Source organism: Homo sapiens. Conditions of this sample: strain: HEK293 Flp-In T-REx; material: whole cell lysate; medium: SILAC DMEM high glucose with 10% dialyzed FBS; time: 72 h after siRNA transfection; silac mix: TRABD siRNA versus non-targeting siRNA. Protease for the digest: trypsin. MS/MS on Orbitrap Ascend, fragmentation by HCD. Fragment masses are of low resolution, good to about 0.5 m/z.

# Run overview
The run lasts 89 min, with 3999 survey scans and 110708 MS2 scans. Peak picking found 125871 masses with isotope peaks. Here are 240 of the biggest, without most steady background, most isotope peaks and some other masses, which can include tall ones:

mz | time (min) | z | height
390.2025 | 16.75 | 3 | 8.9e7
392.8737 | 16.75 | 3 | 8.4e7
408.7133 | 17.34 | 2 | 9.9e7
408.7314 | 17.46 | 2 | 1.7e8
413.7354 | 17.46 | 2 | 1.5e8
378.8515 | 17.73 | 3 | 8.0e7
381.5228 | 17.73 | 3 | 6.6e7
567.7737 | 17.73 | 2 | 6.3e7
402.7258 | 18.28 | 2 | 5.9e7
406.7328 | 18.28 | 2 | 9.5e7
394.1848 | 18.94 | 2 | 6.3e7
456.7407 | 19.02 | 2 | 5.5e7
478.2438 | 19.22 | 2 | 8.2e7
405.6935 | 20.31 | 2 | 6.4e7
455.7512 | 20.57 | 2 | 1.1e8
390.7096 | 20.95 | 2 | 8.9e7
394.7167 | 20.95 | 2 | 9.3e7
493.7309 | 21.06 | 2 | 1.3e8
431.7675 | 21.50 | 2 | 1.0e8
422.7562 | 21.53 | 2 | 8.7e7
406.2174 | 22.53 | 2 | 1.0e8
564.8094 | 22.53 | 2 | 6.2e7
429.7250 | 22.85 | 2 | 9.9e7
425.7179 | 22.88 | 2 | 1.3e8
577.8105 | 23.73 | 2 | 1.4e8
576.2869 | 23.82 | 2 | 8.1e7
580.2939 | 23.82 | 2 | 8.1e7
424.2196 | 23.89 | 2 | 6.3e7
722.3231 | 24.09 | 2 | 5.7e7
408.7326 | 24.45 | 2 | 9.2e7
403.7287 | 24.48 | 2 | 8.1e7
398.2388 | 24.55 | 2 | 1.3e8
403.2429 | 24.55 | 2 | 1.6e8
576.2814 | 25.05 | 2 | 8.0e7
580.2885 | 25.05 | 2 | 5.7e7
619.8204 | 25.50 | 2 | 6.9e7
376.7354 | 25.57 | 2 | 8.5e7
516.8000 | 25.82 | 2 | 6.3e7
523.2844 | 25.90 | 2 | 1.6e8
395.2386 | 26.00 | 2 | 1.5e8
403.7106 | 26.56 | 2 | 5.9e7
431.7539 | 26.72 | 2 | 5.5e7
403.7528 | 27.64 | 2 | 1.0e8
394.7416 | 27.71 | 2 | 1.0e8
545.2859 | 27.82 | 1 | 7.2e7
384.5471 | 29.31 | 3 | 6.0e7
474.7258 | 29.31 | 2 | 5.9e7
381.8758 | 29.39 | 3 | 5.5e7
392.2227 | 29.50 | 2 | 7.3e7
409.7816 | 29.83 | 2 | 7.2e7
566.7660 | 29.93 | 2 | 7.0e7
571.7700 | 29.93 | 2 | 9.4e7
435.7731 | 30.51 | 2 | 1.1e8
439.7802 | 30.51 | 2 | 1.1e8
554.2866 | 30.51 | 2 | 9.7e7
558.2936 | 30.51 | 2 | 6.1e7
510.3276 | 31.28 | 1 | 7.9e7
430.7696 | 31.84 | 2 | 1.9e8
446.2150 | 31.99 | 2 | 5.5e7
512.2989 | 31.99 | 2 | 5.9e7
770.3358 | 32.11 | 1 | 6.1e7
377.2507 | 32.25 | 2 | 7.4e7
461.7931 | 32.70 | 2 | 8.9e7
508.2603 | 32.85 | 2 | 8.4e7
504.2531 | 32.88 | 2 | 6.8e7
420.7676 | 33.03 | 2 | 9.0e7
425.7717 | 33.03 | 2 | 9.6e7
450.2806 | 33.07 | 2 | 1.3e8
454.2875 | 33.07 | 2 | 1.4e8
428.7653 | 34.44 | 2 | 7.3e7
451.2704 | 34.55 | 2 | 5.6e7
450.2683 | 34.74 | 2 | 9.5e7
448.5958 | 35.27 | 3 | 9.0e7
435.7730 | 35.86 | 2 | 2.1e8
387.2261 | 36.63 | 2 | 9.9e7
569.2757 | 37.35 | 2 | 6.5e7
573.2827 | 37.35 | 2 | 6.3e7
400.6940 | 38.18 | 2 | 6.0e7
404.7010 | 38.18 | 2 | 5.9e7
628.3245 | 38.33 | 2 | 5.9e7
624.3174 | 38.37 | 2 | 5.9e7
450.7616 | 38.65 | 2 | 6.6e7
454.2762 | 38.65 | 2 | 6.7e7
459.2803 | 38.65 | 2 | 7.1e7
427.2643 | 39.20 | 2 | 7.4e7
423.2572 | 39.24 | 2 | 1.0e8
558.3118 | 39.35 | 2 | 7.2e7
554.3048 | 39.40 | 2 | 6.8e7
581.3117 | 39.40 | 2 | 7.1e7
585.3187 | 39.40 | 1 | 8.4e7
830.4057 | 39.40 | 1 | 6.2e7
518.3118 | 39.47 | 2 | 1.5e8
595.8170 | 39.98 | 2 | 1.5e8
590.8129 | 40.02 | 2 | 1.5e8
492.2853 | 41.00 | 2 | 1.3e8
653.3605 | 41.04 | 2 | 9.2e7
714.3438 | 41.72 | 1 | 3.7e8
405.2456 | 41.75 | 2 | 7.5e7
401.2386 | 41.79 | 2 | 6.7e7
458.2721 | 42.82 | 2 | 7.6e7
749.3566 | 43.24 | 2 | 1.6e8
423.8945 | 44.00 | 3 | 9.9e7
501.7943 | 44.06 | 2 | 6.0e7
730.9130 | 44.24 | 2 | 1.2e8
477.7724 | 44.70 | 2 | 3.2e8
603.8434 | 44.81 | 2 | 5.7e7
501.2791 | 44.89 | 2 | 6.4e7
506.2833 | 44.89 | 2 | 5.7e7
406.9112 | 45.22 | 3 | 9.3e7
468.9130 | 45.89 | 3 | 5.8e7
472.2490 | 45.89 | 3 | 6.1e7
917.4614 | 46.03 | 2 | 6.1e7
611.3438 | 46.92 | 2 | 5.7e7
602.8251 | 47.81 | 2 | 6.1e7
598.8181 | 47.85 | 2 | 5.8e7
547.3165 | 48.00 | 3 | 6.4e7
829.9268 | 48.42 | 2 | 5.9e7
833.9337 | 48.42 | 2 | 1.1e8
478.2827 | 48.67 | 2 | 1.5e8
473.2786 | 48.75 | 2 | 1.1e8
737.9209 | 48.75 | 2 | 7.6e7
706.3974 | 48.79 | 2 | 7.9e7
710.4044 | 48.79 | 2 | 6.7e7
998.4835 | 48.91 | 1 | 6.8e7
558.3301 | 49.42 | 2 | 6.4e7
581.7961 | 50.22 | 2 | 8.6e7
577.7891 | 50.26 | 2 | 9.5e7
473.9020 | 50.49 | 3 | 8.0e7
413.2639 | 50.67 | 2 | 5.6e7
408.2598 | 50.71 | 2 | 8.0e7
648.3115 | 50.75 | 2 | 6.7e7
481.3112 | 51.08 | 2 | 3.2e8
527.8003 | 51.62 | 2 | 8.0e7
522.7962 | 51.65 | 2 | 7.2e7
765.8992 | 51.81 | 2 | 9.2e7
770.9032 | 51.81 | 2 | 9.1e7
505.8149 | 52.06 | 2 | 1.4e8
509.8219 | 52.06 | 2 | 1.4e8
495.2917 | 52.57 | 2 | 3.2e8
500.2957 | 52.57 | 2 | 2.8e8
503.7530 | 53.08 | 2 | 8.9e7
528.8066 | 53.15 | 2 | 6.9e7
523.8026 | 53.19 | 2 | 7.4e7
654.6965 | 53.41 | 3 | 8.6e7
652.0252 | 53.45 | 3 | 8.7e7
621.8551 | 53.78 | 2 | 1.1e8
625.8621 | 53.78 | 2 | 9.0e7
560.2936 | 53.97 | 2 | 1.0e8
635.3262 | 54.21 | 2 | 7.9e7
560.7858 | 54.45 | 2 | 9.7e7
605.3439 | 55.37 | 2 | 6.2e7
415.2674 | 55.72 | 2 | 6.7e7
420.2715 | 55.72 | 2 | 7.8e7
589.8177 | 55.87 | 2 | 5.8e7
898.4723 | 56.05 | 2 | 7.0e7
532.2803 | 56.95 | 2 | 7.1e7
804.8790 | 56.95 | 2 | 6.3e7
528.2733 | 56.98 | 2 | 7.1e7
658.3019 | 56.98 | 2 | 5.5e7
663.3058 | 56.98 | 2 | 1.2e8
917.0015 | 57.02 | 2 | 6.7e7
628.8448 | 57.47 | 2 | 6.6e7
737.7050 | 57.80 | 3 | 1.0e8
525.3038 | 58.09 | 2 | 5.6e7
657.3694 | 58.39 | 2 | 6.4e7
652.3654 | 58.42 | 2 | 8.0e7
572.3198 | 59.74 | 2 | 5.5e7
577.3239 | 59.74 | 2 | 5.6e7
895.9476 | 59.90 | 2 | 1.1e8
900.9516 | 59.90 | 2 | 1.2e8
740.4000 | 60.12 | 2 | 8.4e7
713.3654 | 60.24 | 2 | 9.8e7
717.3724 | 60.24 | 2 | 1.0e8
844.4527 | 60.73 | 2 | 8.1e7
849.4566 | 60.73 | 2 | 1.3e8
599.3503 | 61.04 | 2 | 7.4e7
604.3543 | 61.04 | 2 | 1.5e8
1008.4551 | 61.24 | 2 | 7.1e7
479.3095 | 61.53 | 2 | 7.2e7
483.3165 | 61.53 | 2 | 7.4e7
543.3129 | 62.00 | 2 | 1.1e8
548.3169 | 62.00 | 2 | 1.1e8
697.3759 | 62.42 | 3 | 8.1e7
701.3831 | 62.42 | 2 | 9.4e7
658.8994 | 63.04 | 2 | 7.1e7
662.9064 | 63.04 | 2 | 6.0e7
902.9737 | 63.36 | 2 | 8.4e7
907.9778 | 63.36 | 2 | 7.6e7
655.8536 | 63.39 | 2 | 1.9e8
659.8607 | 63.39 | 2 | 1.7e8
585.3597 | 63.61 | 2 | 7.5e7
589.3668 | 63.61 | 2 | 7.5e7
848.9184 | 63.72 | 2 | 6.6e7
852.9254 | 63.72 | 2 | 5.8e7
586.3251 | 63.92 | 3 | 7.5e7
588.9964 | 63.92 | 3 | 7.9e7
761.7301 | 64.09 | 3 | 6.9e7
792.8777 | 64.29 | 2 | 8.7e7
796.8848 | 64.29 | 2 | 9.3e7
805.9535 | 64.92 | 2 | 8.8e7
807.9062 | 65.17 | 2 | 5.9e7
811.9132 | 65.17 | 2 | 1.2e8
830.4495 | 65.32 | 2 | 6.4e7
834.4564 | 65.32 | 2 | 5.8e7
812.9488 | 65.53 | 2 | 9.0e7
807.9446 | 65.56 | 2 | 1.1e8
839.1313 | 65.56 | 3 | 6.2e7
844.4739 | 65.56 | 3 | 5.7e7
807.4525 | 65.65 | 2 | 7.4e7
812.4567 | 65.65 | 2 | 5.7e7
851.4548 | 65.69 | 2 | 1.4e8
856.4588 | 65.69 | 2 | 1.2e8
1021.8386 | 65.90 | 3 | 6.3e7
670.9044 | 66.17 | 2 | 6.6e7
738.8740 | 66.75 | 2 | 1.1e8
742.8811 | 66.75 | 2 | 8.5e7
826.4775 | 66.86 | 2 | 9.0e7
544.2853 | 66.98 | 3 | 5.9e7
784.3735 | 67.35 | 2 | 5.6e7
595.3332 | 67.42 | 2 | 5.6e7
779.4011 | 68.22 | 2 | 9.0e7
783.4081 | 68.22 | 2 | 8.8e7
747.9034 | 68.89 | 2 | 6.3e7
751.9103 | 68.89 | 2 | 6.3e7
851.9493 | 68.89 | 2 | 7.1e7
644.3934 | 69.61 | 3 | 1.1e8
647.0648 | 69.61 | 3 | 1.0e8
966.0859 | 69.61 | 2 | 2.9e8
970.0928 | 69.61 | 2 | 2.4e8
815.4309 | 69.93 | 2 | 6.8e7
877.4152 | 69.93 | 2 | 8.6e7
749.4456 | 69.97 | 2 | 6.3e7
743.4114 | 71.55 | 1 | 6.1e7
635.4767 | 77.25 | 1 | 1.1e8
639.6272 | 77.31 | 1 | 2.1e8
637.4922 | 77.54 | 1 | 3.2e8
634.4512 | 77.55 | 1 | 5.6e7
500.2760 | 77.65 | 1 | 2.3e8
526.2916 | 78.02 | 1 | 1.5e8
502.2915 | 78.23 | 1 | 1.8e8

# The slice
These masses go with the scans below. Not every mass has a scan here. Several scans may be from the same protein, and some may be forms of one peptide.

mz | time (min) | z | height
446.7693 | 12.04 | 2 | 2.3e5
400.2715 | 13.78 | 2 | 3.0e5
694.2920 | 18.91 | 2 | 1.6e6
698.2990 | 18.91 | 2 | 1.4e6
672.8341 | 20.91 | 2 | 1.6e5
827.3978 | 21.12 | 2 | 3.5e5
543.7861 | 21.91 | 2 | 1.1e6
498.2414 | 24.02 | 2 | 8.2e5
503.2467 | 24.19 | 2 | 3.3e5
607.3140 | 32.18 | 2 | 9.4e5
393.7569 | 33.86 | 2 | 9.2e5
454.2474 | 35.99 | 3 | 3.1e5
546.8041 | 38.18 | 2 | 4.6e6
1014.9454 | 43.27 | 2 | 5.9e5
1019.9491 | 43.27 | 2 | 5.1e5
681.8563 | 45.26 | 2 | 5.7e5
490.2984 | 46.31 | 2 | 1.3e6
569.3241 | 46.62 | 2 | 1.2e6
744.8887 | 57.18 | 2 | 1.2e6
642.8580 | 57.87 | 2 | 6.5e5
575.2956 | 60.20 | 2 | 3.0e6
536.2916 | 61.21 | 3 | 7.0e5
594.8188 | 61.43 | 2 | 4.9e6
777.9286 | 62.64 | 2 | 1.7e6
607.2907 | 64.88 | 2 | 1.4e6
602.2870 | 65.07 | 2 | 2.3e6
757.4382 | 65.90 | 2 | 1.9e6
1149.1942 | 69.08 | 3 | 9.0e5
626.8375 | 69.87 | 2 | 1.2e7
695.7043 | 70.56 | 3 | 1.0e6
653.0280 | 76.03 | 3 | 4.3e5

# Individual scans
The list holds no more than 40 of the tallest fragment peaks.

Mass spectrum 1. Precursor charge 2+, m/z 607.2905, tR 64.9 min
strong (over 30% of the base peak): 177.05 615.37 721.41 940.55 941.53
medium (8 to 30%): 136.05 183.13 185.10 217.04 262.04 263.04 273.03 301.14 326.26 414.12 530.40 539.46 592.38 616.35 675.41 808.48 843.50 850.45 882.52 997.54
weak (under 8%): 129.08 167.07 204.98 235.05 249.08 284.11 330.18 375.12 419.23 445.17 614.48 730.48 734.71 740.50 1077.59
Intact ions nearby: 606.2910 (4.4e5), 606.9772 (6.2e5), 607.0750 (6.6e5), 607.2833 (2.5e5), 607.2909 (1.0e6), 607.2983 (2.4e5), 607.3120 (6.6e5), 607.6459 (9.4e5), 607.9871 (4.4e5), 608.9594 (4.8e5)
Leading candidate: TDFEEFFLR[+10.0083]
Confidence: 90%
Protein: Ubiquinol-cytochrome c reductase complex assembly factor 1 (UQCC1, Q9NVA1)
Interpreted peaks: 167.07: y1-18, 185.10: y1, 217.04: b2, 445.17: y3, 592.38: y4, 721.41: y5, 850.45: y6, 997.54: y7

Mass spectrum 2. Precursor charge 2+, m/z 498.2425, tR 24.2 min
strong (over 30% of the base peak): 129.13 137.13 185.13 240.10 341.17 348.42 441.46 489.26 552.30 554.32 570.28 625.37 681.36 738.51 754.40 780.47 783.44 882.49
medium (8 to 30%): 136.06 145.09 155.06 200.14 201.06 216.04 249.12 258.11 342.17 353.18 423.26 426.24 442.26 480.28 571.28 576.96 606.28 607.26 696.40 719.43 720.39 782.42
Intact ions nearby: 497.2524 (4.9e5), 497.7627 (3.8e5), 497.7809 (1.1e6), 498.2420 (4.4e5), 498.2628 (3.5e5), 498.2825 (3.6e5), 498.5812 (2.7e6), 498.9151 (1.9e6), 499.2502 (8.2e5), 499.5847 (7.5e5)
Leading candidate: SGAVEETFR
Confidence: 99%
Protein: Hydroxysteroid dehydrogenase-like protein 2 (HSDL2, Q6YN16)
Interpreted peaks: 145.09: b2, 216.04: b3, 341.17: y5^2+, 423.26: y3, 426.24: b5-18 or y7^2+, 489.26: prec-18^2+, 552.30: y4, 681.36: y5, 780.47: y6

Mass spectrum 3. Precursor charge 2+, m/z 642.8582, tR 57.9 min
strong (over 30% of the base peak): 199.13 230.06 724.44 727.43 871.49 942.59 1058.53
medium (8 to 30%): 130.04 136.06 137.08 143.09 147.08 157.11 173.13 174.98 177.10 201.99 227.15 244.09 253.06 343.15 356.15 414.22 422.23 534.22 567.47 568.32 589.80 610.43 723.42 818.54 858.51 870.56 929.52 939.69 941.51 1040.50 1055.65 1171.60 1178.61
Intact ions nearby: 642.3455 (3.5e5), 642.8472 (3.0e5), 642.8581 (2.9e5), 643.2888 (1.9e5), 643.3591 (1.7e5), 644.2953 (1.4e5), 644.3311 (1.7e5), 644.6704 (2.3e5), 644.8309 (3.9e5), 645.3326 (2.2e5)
Leading candidate: IIEAMGFTGPLK[+8.0142]
Confidence: 99%
Protein: Ubiquinol-cytochrome c reductase complex assembly factor 1 (UQCC1, Q9NVA1)
Interpreted peaks: 199.13: a2, 227.15: b2, 356.15: b3, 422.23: y4, 727.43: y7, 858.51: y8, 929.52: y9, 1040.50: y10-18, 1058.53: y10, 1171.60: y11

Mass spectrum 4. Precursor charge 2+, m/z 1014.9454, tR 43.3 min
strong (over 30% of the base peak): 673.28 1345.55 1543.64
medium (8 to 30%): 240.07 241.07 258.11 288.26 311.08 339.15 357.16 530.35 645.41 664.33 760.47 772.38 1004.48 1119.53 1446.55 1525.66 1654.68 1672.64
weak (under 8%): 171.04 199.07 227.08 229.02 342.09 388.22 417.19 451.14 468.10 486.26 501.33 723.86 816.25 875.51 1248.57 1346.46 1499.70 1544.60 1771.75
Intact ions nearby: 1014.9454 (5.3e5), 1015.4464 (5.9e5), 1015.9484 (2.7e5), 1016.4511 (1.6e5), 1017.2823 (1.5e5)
Leading candidate: EQVEPTPEDEDDDIELR
Confidence: 99%
Protein: Retrotransposon-derived protein PEG10 (PEG10, Q86TG7)
Interpreted peaks: 240.07: b2-18, 258.11: b2, 288.26: y2, 339.15: b3-18, 357.16: b3, 417.19: y3, 468.10: b4-18, 486.26: b4, 530.35: y4, 645.41: y5, 664.33: y11-18^2+, 673.28: y11^2+, 723.86: y12^2+, 760.47: y6, 772.38: y13^2+, 875.51: y7, 1004.48: y8, 1119.53: y9, 1248.57: y10, 1345.55: y11, 1346.46: y11 13C, 1446.55: y12, 1499.70: b13, 1525.66: y13-18, 1543.64: y13, 1544.60: y13 13C, 1654.68: y14-18, 1672.64: y14, 1771.75: y15

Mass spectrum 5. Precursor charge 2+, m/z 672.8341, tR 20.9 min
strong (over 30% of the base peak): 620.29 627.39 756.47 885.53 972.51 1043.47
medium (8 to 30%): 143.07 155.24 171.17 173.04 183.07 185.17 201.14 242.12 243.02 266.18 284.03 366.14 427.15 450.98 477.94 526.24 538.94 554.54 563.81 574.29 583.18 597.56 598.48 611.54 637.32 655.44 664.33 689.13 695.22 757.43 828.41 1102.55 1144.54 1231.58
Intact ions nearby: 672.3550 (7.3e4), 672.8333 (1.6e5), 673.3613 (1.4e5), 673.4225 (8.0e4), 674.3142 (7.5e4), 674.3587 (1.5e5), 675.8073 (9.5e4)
Leading candidate: LSTASEETVQNR[+10.0083]
Confidence: 99%
Protein: WD repeat-containing protein 62 (WDR62, O43379)
Interpreted peaks: 173.04: a2, 183.07: b2-18, 185.17: y1, 201.14: b2, 427.15: y3, 477.94: y8-18^2+, 526.24: y4, 563.81: y10-18^2+, 627.39: y5, 756.47: y6, 757.43: y6 13C, 885.53: y7, 972.51: y8, 1043.47: y9, 1144.54: y10, 1231.58: y11

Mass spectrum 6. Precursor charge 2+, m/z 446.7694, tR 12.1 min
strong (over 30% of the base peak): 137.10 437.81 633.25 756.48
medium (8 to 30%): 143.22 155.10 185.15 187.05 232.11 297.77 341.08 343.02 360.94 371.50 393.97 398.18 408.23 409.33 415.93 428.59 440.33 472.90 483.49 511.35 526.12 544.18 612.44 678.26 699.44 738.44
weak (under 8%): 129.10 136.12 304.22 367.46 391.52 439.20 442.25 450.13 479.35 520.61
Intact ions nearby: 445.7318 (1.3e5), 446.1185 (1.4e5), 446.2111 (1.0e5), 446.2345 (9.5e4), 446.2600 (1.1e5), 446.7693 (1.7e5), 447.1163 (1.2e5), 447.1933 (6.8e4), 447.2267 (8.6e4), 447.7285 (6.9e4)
Leading candidate: K[+8.0142]GSTAVGVR[+10.0083]
Confidence: 99%
Protein: Proteasome subunit alpha type-7 (PSMA7, O14818)
Interpreted peaks: 185.15: y1, 437.81: prec-18^2+, 440.33: y4, 511.35: y5, 612.44: y6, 699.44: y7, 738.44: y8-18, 756.48: y8

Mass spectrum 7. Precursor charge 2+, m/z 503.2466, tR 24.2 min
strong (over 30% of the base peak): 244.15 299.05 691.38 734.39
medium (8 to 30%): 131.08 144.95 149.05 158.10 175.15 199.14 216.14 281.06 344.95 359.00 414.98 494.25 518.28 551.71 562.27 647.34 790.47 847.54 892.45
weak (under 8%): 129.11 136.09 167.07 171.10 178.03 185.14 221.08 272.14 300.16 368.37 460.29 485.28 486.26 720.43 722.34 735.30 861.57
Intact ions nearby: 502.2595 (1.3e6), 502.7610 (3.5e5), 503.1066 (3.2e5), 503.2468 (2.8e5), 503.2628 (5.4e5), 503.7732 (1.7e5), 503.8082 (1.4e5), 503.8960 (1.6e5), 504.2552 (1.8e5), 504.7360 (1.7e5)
Relative to scan 2, the neutral mass is about 10.01 Da heavier. Recurring here: that scan's b2 and b3. Moved by the same mass: scan 2's y4 to 562.27, y5 to 691.38, y6 to 790.47.
Leading candidate: SGAVEETFR[+10.0083]
Confidence: 99%
Protein: Hydroxysteroid dehydrogenase-like protein 2 (HSDL2, Q6YN16)
Interpreted peaks: 144.95: b2, 167.07: y1-18, 185.14: y1, 199.14: b3-17, 216.14: b3, 494.25: prec-18^2+, 562.27: y4, 691.38: y5, 790.47: y6, 861.57: y7

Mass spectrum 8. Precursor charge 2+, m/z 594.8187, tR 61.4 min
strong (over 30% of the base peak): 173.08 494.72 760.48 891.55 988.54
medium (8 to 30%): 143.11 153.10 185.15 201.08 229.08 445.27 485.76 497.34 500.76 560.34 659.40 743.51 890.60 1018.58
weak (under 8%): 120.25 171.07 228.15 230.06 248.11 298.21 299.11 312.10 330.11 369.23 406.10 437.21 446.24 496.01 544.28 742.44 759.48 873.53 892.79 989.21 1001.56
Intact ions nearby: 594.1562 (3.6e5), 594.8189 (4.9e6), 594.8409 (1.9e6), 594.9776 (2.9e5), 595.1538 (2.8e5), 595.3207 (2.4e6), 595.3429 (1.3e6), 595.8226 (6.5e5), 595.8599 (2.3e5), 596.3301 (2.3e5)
Leading candidate: SIPMTVDFIR[+10.0083]
Confidence: 99%
Protein: Hypoxanthine-guanine phosphoribosyltransferase (HPRT1, P00492)
Interpreted peaks: 120.25: imm(F), 173.08: a2, 185.15: y1, 201.08: b2, 437.21: y7-18^2+, 445.27: y3, 485.76: y8-18^2+, 494.72: y8^2+, 560.34: y4, 659.40: y5, 742.44: y6-18, 743.51: y6-17, 760.48: y6, 891.55: y7, 988.54: y8

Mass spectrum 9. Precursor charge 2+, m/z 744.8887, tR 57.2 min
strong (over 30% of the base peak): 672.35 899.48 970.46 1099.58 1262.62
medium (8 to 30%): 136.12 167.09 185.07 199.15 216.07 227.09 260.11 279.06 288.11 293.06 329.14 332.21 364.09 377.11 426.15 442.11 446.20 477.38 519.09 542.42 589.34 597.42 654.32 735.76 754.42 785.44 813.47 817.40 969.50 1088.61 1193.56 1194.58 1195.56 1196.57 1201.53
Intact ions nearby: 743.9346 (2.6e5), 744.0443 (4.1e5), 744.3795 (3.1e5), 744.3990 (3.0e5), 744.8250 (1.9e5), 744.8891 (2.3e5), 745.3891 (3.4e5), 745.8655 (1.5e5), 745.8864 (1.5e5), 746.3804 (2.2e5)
Leading candidate: LLYEANLPENFR[+10.0083]
Confidence: 99%
Protein: Stromal membrane-associated protein 1 (SMAP1, Q8IYB5)
Interpreted peaks: 136.12: imm(Y), 167.09: y1-18, 185.07: y1, 199.15: a2, 227.09: b2, 332.21: y2, 446.20: y3, 654.32: y5-18, 672.35: y5, 735.76: prec-18^2+, 785.44: y6, 817.40: b7, 899.48: y7, 970.46: y8, 1099.58: y9, 1262.62: y10

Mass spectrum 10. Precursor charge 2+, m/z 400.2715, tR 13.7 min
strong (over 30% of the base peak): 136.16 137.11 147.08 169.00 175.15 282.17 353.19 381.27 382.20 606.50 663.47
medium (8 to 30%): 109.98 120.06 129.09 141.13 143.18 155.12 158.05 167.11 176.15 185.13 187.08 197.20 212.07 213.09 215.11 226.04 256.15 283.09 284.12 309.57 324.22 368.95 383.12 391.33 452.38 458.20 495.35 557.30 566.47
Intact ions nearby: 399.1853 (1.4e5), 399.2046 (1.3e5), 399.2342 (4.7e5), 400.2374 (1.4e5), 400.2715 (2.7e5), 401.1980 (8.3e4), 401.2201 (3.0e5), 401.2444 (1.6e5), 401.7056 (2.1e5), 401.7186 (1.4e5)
Leading candidate: K[+8.0142]APAVVAK[+8.0142]
Confidence: 65%
Close rivals: anything else, 35%
Protein: Titin (TTN, Q8WZ42), if the peptide is right
Interpreted peaks: 137.11: y1-18, 155.12: y1, 226.04: y2, 391.33: prec-18^2+, 458.20: b5-17, 495.35: y5, 557.30: b6-17, 663.47: y7

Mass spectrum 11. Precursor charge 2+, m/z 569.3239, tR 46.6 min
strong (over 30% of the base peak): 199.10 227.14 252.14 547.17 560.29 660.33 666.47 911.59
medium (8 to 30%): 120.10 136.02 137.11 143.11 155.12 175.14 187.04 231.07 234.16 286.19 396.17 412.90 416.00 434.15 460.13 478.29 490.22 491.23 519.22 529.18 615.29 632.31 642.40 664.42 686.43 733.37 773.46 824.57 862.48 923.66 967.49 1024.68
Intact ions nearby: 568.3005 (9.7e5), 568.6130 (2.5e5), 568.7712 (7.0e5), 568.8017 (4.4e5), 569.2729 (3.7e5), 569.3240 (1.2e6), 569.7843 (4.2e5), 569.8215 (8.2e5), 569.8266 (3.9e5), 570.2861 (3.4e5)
Leading candidate: ILSC[+57.0215]GELIPK[+8.0142]
Confidence: 99%
Protein: Peptidyl-prolyl cis-trans isomerase G (PPIG, Q13427)
Interpreted peaks: 155.12: y1, 199.10: a2, 227.14: b2, 234.16: y2-18, 252.14: y2, 286.19: a3, 412.90: y7^2+, 478.29: y4, 560.29: prec-18^2+, 632.31: a6, 642.40: b6-18, 660.33: b6, 664.42: y6, 773.46: b7, 824.57: y7, 911.59: y8, 1024.68: y9

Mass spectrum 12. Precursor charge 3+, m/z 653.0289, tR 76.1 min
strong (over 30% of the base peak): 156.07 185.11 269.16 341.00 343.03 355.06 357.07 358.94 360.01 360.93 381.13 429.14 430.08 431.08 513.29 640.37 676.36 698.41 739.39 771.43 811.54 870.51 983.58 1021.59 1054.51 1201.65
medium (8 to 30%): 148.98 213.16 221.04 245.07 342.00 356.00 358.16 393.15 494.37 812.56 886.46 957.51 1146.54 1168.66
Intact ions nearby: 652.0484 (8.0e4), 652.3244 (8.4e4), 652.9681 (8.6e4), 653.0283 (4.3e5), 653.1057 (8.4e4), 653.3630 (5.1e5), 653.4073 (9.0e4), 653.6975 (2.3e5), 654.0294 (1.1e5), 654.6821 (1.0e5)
Leading candidate: SAFLAAHIPLFLYPFLH
Confidence: 99%
Protein: CCR4-NOT transcription complex subunit 9 (CNOT9, Q92600)
Interpreted peaks: 156.07: y1, 269.16: y2, 513.29: y4, 676.36: y5, 698.41: b7, 771.43: b14^2+ or y6-18, 811.54: b8, 812.56: b8 13C, 1021.59: b10, 1146.54: y9, 1168.66: b11

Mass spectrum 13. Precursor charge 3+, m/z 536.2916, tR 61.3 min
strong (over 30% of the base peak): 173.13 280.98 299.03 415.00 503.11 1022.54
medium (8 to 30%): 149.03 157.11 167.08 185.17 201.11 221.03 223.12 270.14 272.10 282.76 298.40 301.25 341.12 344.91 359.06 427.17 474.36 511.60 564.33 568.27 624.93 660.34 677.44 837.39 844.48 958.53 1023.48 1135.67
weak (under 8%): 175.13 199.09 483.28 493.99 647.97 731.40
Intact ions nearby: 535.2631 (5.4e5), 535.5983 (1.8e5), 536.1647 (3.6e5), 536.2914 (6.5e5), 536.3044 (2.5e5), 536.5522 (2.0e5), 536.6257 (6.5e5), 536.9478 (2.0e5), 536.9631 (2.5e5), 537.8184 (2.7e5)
Leading candidate: SLSALIGQC[+57.0215]IHIER[+10.0083]
Confidence: 99%
Protein: Retrotransposon-derived protein PEG10 (PEG10, Q86TG7)
Interpreted peaks: 167.08: y1-18, 173.13: a2, 185.17: y1, 201.11: b2, 270.14: b3-18, 282.76: y4^2+, 341.12: b4-18, 359.06: b4, 427.17: y3, 474.36: y7-18^2+, 483.28: y7^2+, 511.60: y8^2+, 564.33: y4, 568.27: y9^2+, 624.93: y10^2+, 660.34: y11^2+ or y5-17, 677.44: y5, 837.39: y6, 1022.54: y8, 1023.48: y8 13C, 1135.67: y9

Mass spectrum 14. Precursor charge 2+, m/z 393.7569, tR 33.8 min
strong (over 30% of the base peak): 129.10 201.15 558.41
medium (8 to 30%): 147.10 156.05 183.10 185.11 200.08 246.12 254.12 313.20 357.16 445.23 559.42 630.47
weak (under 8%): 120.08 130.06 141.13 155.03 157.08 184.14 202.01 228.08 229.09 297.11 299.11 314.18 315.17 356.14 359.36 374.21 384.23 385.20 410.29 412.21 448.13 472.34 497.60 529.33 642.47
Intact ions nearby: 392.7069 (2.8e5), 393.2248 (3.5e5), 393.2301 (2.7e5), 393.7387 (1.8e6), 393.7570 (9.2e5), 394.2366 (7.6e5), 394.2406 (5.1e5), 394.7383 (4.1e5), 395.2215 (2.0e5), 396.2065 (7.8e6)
Leading candidate: [+57.0215]-VASLLVK
Confidence: 90%
Protein: Hypoxanthine-guanine phosphoribosyltransferase (HPRT1, P00492) (or a close relative)
Interpreted peaks: 129.10: a1, 147.10: y1, 157.08: b1, 200.08: a2, 228.08: b2, 229.09: y2-17, 246.12: y2, 297.11: b3-18, 315.17: b3, 359.36: y3, 410.29: b4-18, 472.34: y4, 630.47: y6

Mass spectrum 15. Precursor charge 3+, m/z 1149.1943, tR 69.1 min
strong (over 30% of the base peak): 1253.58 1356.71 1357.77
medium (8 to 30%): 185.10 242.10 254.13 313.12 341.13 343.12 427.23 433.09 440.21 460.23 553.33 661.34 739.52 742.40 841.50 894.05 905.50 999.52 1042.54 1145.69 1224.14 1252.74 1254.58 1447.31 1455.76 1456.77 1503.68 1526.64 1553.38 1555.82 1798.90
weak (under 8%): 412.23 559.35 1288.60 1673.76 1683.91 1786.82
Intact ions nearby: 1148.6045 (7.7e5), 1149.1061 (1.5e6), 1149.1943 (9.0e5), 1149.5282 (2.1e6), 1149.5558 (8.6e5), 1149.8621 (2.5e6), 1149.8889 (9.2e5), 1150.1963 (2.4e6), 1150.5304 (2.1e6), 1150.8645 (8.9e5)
Leading candidate: SPGVVISDDEPGYDLDLFC[+57.0215]IPNHYAEDLER[+10.0083]
Confidence: 99%
Protein: Hypoxanthine-guanine phosphoribosyltransferase (HPRT1, P00492)
Interpreted peaks: 185.10: y1 or b2, 242.10: b3, 313.12: a4, 341.13: b4, 412.23: a5, 427.23: y3, 440.21: b5, 553.33: b6, 742.40: y6, 894.05: y14^2+, 905.50: y7, 999.52: b10, 1042.54: y8, 1145.69: b21^2+, 1224.14: y20^2+, 1253.58: y10, 1254.58: y10 13C, 1447.31: y24^2+, 1503.68: y25^2+, 1526.64: y12, 1553.38: y26^2+, 1673.76: y13, 1786.82: y14

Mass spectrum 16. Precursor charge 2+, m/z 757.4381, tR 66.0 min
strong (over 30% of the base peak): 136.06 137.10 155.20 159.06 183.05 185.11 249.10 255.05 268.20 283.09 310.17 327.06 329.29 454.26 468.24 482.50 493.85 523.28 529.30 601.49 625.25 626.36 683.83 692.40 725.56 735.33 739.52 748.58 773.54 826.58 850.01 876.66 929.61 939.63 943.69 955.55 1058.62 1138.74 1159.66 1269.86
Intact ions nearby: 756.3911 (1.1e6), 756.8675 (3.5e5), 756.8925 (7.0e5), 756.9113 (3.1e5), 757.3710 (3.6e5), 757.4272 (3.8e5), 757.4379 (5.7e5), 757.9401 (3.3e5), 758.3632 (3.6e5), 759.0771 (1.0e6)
Leading candidate: FPSGSVLTGTLSVLK[+8.0142]
Confidence: 99%
Protein: Tubulin-specific chaperone E (TBCE, Q15813)
Interpreted peaks: 155.20: y1, 268.20: y2, 454.26: y4, 683.83: y14^2+, 725.56: y7, 748.58: prec-18^2+, 826.58: y8, 939.63: y9, 1269.86: y13

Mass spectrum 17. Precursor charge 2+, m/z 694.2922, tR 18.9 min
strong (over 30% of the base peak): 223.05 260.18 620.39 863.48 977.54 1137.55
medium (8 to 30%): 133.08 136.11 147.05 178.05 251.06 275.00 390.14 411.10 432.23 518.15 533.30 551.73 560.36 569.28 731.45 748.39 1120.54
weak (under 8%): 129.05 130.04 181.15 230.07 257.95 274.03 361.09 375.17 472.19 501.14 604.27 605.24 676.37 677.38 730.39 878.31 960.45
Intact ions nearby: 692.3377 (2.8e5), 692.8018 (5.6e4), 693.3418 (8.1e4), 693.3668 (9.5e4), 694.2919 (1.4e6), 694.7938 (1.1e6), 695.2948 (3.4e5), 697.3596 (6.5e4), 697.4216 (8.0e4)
Leading candidate: SYC[+57.0215]NDQSTGDIK
Confidence: 99%
Protein: Hypoxanthine-guanine phosphoribosyltransferase (HPRT1, P00492)
Interpreted peaks: 129.05: y1-18, 130.04: y1-17, 136.11: imm(Y), 147.05: y1, 223.05: a2, 251.06: b2, 260.18: y2, 375.17: y3, 411.10: b3, 432.23: y4, 533.30: y5, 560.36: y10-18^2+, 569.28: y10^2+, 620.39: y6, 730.39: y7-18, 731.45: y7-17, 748.39: y7, 863.48: y8, 960.45: y9-17, 977.54: y9, 1120.54: y10-17, 1137.55: y10

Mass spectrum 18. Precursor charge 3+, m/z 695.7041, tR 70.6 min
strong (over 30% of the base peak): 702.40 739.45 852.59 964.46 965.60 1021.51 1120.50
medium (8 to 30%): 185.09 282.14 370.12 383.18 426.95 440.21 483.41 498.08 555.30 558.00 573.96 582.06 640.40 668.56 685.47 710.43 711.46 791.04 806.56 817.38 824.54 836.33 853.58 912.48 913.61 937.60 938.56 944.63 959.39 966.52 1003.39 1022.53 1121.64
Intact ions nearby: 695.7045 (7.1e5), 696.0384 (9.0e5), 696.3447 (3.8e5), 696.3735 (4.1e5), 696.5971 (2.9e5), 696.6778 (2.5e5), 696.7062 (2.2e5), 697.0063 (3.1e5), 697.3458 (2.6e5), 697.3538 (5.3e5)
Leading candidate: R[+10.0083]PFGISALIVGFDFDGTPR[+10.0083]
Confidence: 99%
Protein: Proteasome subunit alpha type-7 (PSMA7, O14818)
Interpreted peaks: 185.09: y1, 282.14: y2, 383.18: y3, 426.95: b8^2+, 440.21: y4, 483.41: b9^2+, 555.30: y5, 640.40: a6, 702.40: y6, 711.46: a7, 739.45: b7, 817.38: y7, 824.54: a8, 964.46: y8, 965.60: b9, 966.52: b9 13C, 1021.51: y9, 1022.53: y9 13C, 1120.50: y10

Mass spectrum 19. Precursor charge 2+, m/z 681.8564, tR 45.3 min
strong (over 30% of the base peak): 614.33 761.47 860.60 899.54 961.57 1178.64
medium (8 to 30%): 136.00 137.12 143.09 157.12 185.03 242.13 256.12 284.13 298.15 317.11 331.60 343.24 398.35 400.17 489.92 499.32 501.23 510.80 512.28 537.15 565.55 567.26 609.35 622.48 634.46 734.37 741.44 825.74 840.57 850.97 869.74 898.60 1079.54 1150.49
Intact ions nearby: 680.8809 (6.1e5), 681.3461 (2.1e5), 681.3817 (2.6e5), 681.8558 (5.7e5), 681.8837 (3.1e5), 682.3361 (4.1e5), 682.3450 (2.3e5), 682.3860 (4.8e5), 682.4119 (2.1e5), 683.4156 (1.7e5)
Leading candidate: LAGC[+57.0215]TVFITGASR[+10.0083]
Confidence: 99%
Protein: Hydroxysteroid dehydrogenase-like protein 2 (HSDL2, Q6YN16)
Interpreted peaks: 157.12: a2, 185.03: y1 or b2, 242.13: b3, 343.24: y3, 400.17: y4, 501.23: y5, 614.33: y6, 761.47: y7, 860.60: y8, 961.57: y9, 1178.64: y11

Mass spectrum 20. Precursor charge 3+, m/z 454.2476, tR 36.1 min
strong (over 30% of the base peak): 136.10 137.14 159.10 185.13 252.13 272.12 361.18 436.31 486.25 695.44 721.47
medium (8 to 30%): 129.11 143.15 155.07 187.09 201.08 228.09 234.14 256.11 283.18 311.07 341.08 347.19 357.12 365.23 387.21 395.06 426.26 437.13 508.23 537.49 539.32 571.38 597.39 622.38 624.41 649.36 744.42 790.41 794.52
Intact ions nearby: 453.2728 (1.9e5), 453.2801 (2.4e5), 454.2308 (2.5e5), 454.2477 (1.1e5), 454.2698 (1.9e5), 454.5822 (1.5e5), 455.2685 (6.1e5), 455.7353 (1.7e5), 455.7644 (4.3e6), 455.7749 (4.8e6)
Leading candidate: ADAHLGSSSVALPK[+8.0142]
Confidence: 99%
Protein: Torsin-1A-interacting protein 2 (TOR1AIP2, Q8NFQ8)
Interpreted peaks: 155.07: y1, 159.10: a2, 187.09: b2, 234.14: y2-18, 252.13: y2, 283.18: b6^2+, 347.19: y3-18, 361.18: b8-18^2+, 365.23: y3, 395.06: b4, 436.31: y4, 508.23: b5, 622.38: y6

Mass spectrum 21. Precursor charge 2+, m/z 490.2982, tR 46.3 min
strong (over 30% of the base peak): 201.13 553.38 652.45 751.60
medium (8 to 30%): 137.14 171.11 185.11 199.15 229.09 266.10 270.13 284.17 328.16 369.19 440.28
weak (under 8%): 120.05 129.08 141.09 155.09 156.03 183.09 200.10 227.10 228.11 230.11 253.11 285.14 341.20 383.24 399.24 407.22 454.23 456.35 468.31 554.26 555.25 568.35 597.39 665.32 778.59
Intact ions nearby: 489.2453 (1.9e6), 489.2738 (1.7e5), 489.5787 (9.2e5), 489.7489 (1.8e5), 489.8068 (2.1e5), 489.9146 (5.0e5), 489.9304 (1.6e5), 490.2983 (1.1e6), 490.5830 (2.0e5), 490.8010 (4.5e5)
Leading candidate: DIVVLGVEK[+8.0142]
Confidence: 99%
Protein: Proteasome subunit alpha type-7 (PSMA7, O14818)
Interpreted peaks: 137.14: y1-18, 155.09: y1, 201.13: a2, 229.09: b2, 266.10: y2-18, 284.17: y2, 328.16: b3, 383.24: y3, 399.24: a4, 440.28: y4, 553.38: y5, 554.26: y5 13C, 597.39: b6, 652.45: y6, 751.60: y7

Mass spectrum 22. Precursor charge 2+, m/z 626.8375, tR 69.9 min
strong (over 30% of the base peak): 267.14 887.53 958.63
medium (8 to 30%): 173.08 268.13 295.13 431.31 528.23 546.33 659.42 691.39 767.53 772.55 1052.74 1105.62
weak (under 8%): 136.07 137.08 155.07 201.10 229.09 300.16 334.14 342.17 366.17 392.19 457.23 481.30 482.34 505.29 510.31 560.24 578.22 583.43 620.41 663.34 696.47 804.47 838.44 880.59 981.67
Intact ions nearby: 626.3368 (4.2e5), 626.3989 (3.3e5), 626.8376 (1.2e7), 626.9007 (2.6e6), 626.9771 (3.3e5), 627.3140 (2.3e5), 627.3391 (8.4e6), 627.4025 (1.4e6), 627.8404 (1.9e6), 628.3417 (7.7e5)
Leading candidate: FFADLLDYIK[+8.0142]
Confidence: 99%
Protein: Hypoxanthine-guanine phosphoribosyltransferase (HPRT1, P00492)
Interpreted peaks: 136.07: imm(Y), 137.08: y1-18, 155.07: y1, 267.14: a2, 295.13: b2, 366.17: b3, 431.31: y3, 481.30: b4, 528.23: y4-18, 546.33: y4, 659.42: y5, 772.55: y6, 804.47: b7-18, 887.53: y7, 958.63: y8, 1105.62: y9

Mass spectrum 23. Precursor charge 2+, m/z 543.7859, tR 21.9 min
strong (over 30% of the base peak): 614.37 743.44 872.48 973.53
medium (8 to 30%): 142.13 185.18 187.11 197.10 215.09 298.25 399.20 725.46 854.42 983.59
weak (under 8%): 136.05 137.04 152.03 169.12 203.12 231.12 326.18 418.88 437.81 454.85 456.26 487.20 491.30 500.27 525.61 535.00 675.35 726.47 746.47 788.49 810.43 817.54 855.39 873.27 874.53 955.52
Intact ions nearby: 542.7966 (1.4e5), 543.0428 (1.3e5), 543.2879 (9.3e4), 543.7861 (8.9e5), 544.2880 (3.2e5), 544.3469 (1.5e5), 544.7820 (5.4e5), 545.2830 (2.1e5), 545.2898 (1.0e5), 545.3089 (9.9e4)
Leading candidate: LTEENTTLR[+10.0083]
Confidence: 99%
Protein: Retrotransposon-derived protein PEG10 (PEG10, Q86TG7)
Interpreted peaks: 185.18: y1, 187.11: a2, 197.10: b2-18, 215.09: b2, 298.25: y2, 326.18: b3-18, 399.20: y3, 456.26: b4-17, 487.20: y8^2+, 500.27: y4, 535.00: prec-18^2+, 614.37: y5, 725.46: y6-18, 743.44: y6, 854.42: y7-18, 872.48: y7, 874.53: a8, 955.52: y8-18, 973.53: y8

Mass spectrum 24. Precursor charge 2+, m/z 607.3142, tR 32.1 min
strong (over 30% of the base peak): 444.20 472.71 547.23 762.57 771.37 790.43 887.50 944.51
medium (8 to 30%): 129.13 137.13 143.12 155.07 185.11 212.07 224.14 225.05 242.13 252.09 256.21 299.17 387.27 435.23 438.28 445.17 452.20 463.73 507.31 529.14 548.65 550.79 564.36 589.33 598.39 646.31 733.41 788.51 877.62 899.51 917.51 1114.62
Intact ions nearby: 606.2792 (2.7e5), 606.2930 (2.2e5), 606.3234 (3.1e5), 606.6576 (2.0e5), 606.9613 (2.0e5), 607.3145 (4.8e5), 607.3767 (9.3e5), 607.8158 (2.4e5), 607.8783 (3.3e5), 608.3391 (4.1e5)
Leading candidate: VGIGPGSVC[+57.0215]TTR[+10.0083]
Confidence: 99%
Protein: GMP reductase 2 (GMPR2, Q9P2T1)
Interpreted peaks: 129.13: a2, 185.11: y1, 242.13: a3, 299.17: a4, 387.27: y3, 435.23: y8-18^2+, 444.20: y8^2+, 463.73: y9-18^2+, 472.71: y9^2+, 547.23: y4, 598.39: prec-18^2+, 646.31: y5, 733.41: y6, 790.43: y7, 887.50: y8, 944.51: y9, 1114.62: y11

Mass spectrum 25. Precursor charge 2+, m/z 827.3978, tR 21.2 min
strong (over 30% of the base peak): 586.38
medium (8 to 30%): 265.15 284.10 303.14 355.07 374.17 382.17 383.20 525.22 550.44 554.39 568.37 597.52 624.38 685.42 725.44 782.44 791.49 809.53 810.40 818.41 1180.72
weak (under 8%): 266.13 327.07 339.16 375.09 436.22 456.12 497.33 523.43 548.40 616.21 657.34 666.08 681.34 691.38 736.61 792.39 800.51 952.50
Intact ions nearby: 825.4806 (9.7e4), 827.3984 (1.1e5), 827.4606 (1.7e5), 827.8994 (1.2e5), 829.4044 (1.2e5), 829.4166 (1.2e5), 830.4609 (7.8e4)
Leading candidate: QSEENNNLQSQVQK[+8.0142]
Confidence: 90%
Protein: Retrotransposon-derived protein PEG10 (PEG10, Q86TG7)
Interpreted peaks: 265.15: y2-18, 327.07: b3-18, 382.17: y3, 456.12: b4-18, 597.52: y5, 685.42: b6-17, 725.44: y6, 818.41: prec-18^2+, 952.50: y8, 1180.72: y10

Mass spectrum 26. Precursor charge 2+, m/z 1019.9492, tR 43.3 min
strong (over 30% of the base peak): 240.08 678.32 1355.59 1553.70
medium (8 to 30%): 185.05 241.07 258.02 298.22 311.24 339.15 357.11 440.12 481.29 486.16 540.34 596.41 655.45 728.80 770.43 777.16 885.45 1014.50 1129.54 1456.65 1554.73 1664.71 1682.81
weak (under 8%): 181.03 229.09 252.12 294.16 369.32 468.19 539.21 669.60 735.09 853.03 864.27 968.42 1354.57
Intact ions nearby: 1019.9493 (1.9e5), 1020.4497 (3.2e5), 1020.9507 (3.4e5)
Relative to scan 4, the neutral mass is about 10.01 Da heavier. The peaks in common include scan 4's b2, b3 and b4. Moved by the same mass: that scan's y2 to 298.22, y4 to 540.34, y5 to 655.45, y6 to 770.43, y7 to 885.45.
Leading candidate: EQVEPTPEDEDDDIELR[+10.0083]
Confidence: 99%
Protein: Retrotransposon-derived protein PEG10 (PEG10, Q86TG7)
Interpreted peaks: 185.05: y1, 240.08: b2-18, 258.02: b2, 298.22: y2, 339.15: b3-18, 357.11: b3, 468.19: b4-18, 486.16: b4, 540.34: y4, 655.45: y5, 669.60: y11-18^2+, 678.32: y11^2+, 728.80: y12^2+, 770.43: y6, 885.45: y7, 1014.50: y8, 1129.54: y9, 1355.59: y11, 1456.65: y12, 1553.70: y13, 1554.73: y13 13C, 1664.71: y14-18, 1682.81: y14

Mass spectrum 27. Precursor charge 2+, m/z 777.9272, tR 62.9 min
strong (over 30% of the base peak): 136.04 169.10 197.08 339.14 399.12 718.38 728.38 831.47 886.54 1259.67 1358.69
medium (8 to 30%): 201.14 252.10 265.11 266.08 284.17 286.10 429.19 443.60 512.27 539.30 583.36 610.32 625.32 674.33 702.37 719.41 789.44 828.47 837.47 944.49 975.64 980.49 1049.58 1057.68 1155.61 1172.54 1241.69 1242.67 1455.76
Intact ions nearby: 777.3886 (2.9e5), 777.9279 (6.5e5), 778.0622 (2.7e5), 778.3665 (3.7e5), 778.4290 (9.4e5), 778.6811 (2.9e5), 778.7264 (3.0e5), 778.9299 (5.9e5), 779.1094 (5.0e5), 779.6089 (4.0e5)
Leading candidate: VPVSDLLLSYESPK[+8.0142]
Confidence: 99%
Protein: Tubulin-specific chaperone E (TBCE, Q15813)
Interpreted peaks: 136.04: imm(Y), 169.10: a2, 197.08: b2, 252.10: y2, 339.14: y3, 583.36: a6, 718.38: y6, 719.41: y6 13C, 728.38: y13^2+, 831.47: y7, 837.47: b8, 944.49: y8, 1057.68: y9, 1155.61: y10-17, 1172.54: y10, 1241.69: y11-18, 1242.67: y11-18 13C, 1259.67: y11, 1358.69: y12, 1455.76: y13

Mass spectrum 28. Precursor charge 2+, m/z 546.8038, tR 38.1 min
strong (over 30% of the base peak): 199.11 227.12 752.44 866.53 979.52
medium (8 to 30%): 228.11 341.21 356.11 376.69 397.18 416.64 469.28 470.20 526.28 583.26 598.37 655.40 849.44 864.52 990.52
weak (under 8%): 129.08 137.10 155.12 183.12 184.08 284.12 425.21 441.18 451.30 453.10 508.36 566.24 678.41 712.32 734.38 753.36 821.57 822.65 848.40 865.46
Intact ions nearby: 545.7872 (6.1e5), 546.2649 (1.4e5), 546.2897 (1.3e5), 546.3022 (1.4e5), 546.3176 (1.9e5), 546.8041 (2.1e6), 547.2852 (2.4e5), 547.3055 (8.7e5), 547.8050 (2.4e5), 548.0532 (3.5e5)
Leading candidate: ILNPEEIEK[+8.0142]
Confidence: 99%
Protein: Proteasome subunit alpha type-7 (PSMA7, O14818)
Interpreted peaks: 137.10: y1-18, 155.12: y1, 199.11: a2, 227.12: b2, 284.12: y2, 341.21: b3, 376.69: y6^2+, 397.18: y3, 508.36: y4-18, 526.28: y4, 655.40: y5, 678.41: b6-18, 734.38: y6-18, 752.44: y6, 753.36: y6 13C, 848.40: y7-18, 849.44: y7-17, 866.53: y7, 979.52: y8

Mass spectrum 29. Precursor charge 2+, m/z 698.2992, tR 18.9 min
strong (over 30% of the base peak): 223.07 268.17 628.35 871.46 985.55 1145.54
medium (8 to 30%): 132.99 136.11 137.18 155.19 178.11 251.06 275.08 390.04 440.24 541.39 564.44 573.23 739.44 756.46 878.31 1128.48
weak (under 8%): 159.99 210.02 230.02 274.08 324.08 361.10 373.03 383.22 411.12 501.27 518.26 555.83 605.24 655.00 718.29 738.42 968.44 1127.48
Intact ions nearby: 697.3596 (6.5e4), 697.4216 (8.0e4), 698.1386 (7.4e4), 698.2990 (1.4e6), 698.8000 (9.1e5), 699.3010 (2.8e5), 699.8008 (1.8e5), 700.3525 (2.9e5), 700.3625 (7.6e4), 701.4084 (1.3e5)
Compared with scan 17, this peptide measures about 8.01 Da heavier. Recurring here: scan 17's b2 and b3. Moved by the same mass: that scan's y1 to 155.19, y2 to 268.17, y4 to 440.24, y5 to 541.39, y6 to 628.35.
Leading candidate: SYC[+57.0215]NDQSTGDIK[+8.0142]
Confidence: 99%
Protein: Hypoxanthine-guanine phosphoribosyltransferase (HPRT1, P00492)
Interpreted peaks: 136.11: imm(Y), 155.19: y1, 223.07: a2, 251.06: b2, 268.17: y2, 411.12: b3, 440.24: y4, 541.39: y5, 564.44: y10-18^2+, 573.23: y10^2+, 628.35: y6, 655.00: y11^2+, 738.42: y7-18, 739.44: y7-17, 756.46: y7, 871.46: y8, 968.44: y9-17, 985.55: y9, 1127.48: y10-18, 1128.48: b10 or y10-17, 1145.54: y10

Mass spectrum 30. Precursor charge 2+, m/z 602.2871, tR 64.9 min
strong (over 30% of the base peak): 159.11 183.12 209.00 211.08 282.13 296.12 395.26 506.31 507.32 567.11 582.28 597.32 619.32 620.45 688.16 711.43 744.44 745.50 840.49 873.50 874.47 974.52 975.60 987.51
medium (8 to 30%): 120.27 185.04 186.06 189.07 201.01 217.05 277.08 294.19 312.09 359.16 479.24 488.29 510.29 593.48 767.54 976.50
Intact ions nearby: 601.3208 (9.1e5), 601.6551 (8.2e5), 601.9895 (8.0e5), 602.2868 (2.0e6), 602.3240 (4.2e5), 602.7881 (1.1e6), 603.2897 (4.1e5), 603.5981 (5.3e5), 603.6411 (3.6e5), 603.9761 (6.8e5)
Compared with scan 1, the neutral mass is about 10.01 Da lighter. Recurring here: scan 1's b2. Shifted by that mass: scan 1's y4 to 582.28, y5 to 711.43, y6 to 840.49, y7 to 987.51.
Leading candidate: TDFEEFFLR
Confidence: 98%
Protein: Ubiquinol-cytochrome c reductase complex assembly factor 1 (UQCC1, Q9NVA1)
Interpreted peaks: 120.27: imm(F), 189.07: a2, 217.05: b2, 582.28: y4, 593.48: prec-18^2+, 711.43: y5, 840.49: y6, 987.51: y7

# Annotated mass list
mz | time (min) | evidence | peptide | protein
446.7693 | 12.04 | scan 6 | K[+8.0142]GSTAVGVR[+10.0083] | PSMA7
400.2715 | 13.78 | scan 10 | K[+8.0142]APAVVAK[+8.0142] (uncertain) | TTN, if the peptide is right
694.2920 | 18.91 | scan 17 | SYC[+57.0215]NDQSTGDIK | HPRT1
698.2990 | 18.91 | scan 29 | SYC[+57.0215]NDQSTGDIK[+8.0142] | HPRT1
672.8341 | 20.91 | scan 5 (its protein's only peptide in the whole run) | LSTASEETVQNR[+10.0083] | WDR62 (rests on one peptide)
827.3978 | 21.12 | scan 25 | QSEENNNLQSQVQK[+8.0142] | PEG10
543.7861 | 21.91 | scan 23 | LTEENTTLR[+10.0083] | PEG10
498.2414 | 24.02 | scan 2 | SGAVEETFR | HSDL2
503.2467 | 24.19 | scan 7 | SGAVEETFR[+10.0083] | HSDL2
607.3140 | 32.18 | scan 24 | VGIGPGSVC[+57.0215]TTR[+10.0083] | GMPR2
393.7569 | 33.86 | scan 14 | [+57.0215]-VASLLVK | HPRT1 (or a close relative)
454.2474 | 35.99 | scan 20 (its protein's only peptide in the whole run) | ADAHLGSSSVALPK[+8.0142] | TOR1AIP2 (rests on one peptide)
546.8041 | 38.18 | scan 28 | ILNPEEIEK[+8.0142] | PSMA7
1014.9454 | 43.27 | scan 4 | EQVEPTPEDEDDDIELR | PEG10
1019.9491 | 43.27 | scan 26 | EQVEPTPEDEDDDIELR[+10.0083] | PEG10
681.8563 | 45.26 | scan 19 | LAGC[+57.0215]TVFITGASR[+10.0083] | HSDL2
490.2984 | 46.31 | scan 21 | DIVVLGVEK[+8.0142] | PSMA7
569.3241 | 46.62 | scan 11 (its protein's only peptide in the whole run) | ILSC[+57.0215]GELIPK[+8.0142] | PPIG (rests on one peptide)
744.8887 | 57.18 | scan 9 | LLYEANLPENFR[+10.0083] | SMAP1
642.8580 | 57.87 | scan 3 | IIEAMGFTGPLK[+8.0142] | UQCC1
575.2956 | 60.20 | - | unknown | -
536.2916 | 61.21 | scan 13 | SLSALIGQC[+57.0215]IHIER[+10.0083] | PEG10
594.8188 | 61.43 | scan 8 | SIPMTVDFIR[+10.0083] | HPRT1
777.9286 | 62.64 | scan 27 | VPVSDLLLSYESPK[+8.0142] | TBCE
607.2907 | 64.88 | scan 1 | TDFEEFFLR[+10.0083] | UQCC1
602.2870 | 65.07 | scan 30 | TDFEEFFLR | UQCC1
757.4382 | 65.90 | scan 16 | FPSGSVLTGTLSVLK[+8.0142] | TBCE
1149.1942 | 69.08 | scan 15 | SPGVVISDDEPGYDLDLFC[+57.0215]IPNHYAEDLER[+10.0083] | HPRT1
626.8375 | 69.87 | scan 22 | FFADLLDYIK[+8.0142] | HPRT1
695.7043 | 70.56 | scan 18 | R[+10.0083]PFGISALIVGFDFDGTPR[+10.0083] | PSMA7
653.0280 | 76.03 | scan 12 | SAFLAAHIPLFLYPFLH | CNOT9

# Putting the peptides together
- Scans 1, 3 and 30: 2 peptides of Ubiquinol-cytochrome c reductase complex assembly factor 1 (UQCC1, Q9NVA1). These scans cover residues 96-107 and 128-136 of its 299 residues.
- Scans 2, 7 and 19: 2 peptides of Hydroxysteroid dehydrogenase-like protein 2 (HSDL2, Q6YN16). These scans cover residues 8-20 and 307-315 of its 418 residues.
- Scans 4, 13, 23, 25 and 26: 4 peptides of Retrotransposon-derived protein PEG10 (PEG10, Q86TG7). These scans cover residues 23-62 and 226-239 of its 708 residues.
- Scans 6, 18, 21 and 28: 4 peptides of Proteasome subunit alpha type-7 (PSMA7, O14818). These scans cover residues 28-36, 39-47, 125-143 and 219-227 of its 248 residues.
- Scans 8, 14, 15, 17, 22 and 29: 5 peptides of Hypoxanthine-guanine phosphoribosyltransferase (HPRT1, P00492). These scans cover residues 5-34, 74-83, 92-101, 104-115 and 160-166 of its 218 residues. 1 of the peptides could also come from a close relative.
- Scans 16 and 27: 2 peptides of Tubulin-specific chaperone E (TBCE, Q15813). These scans cover residues 193-207 and 484-497 of its 527 residues.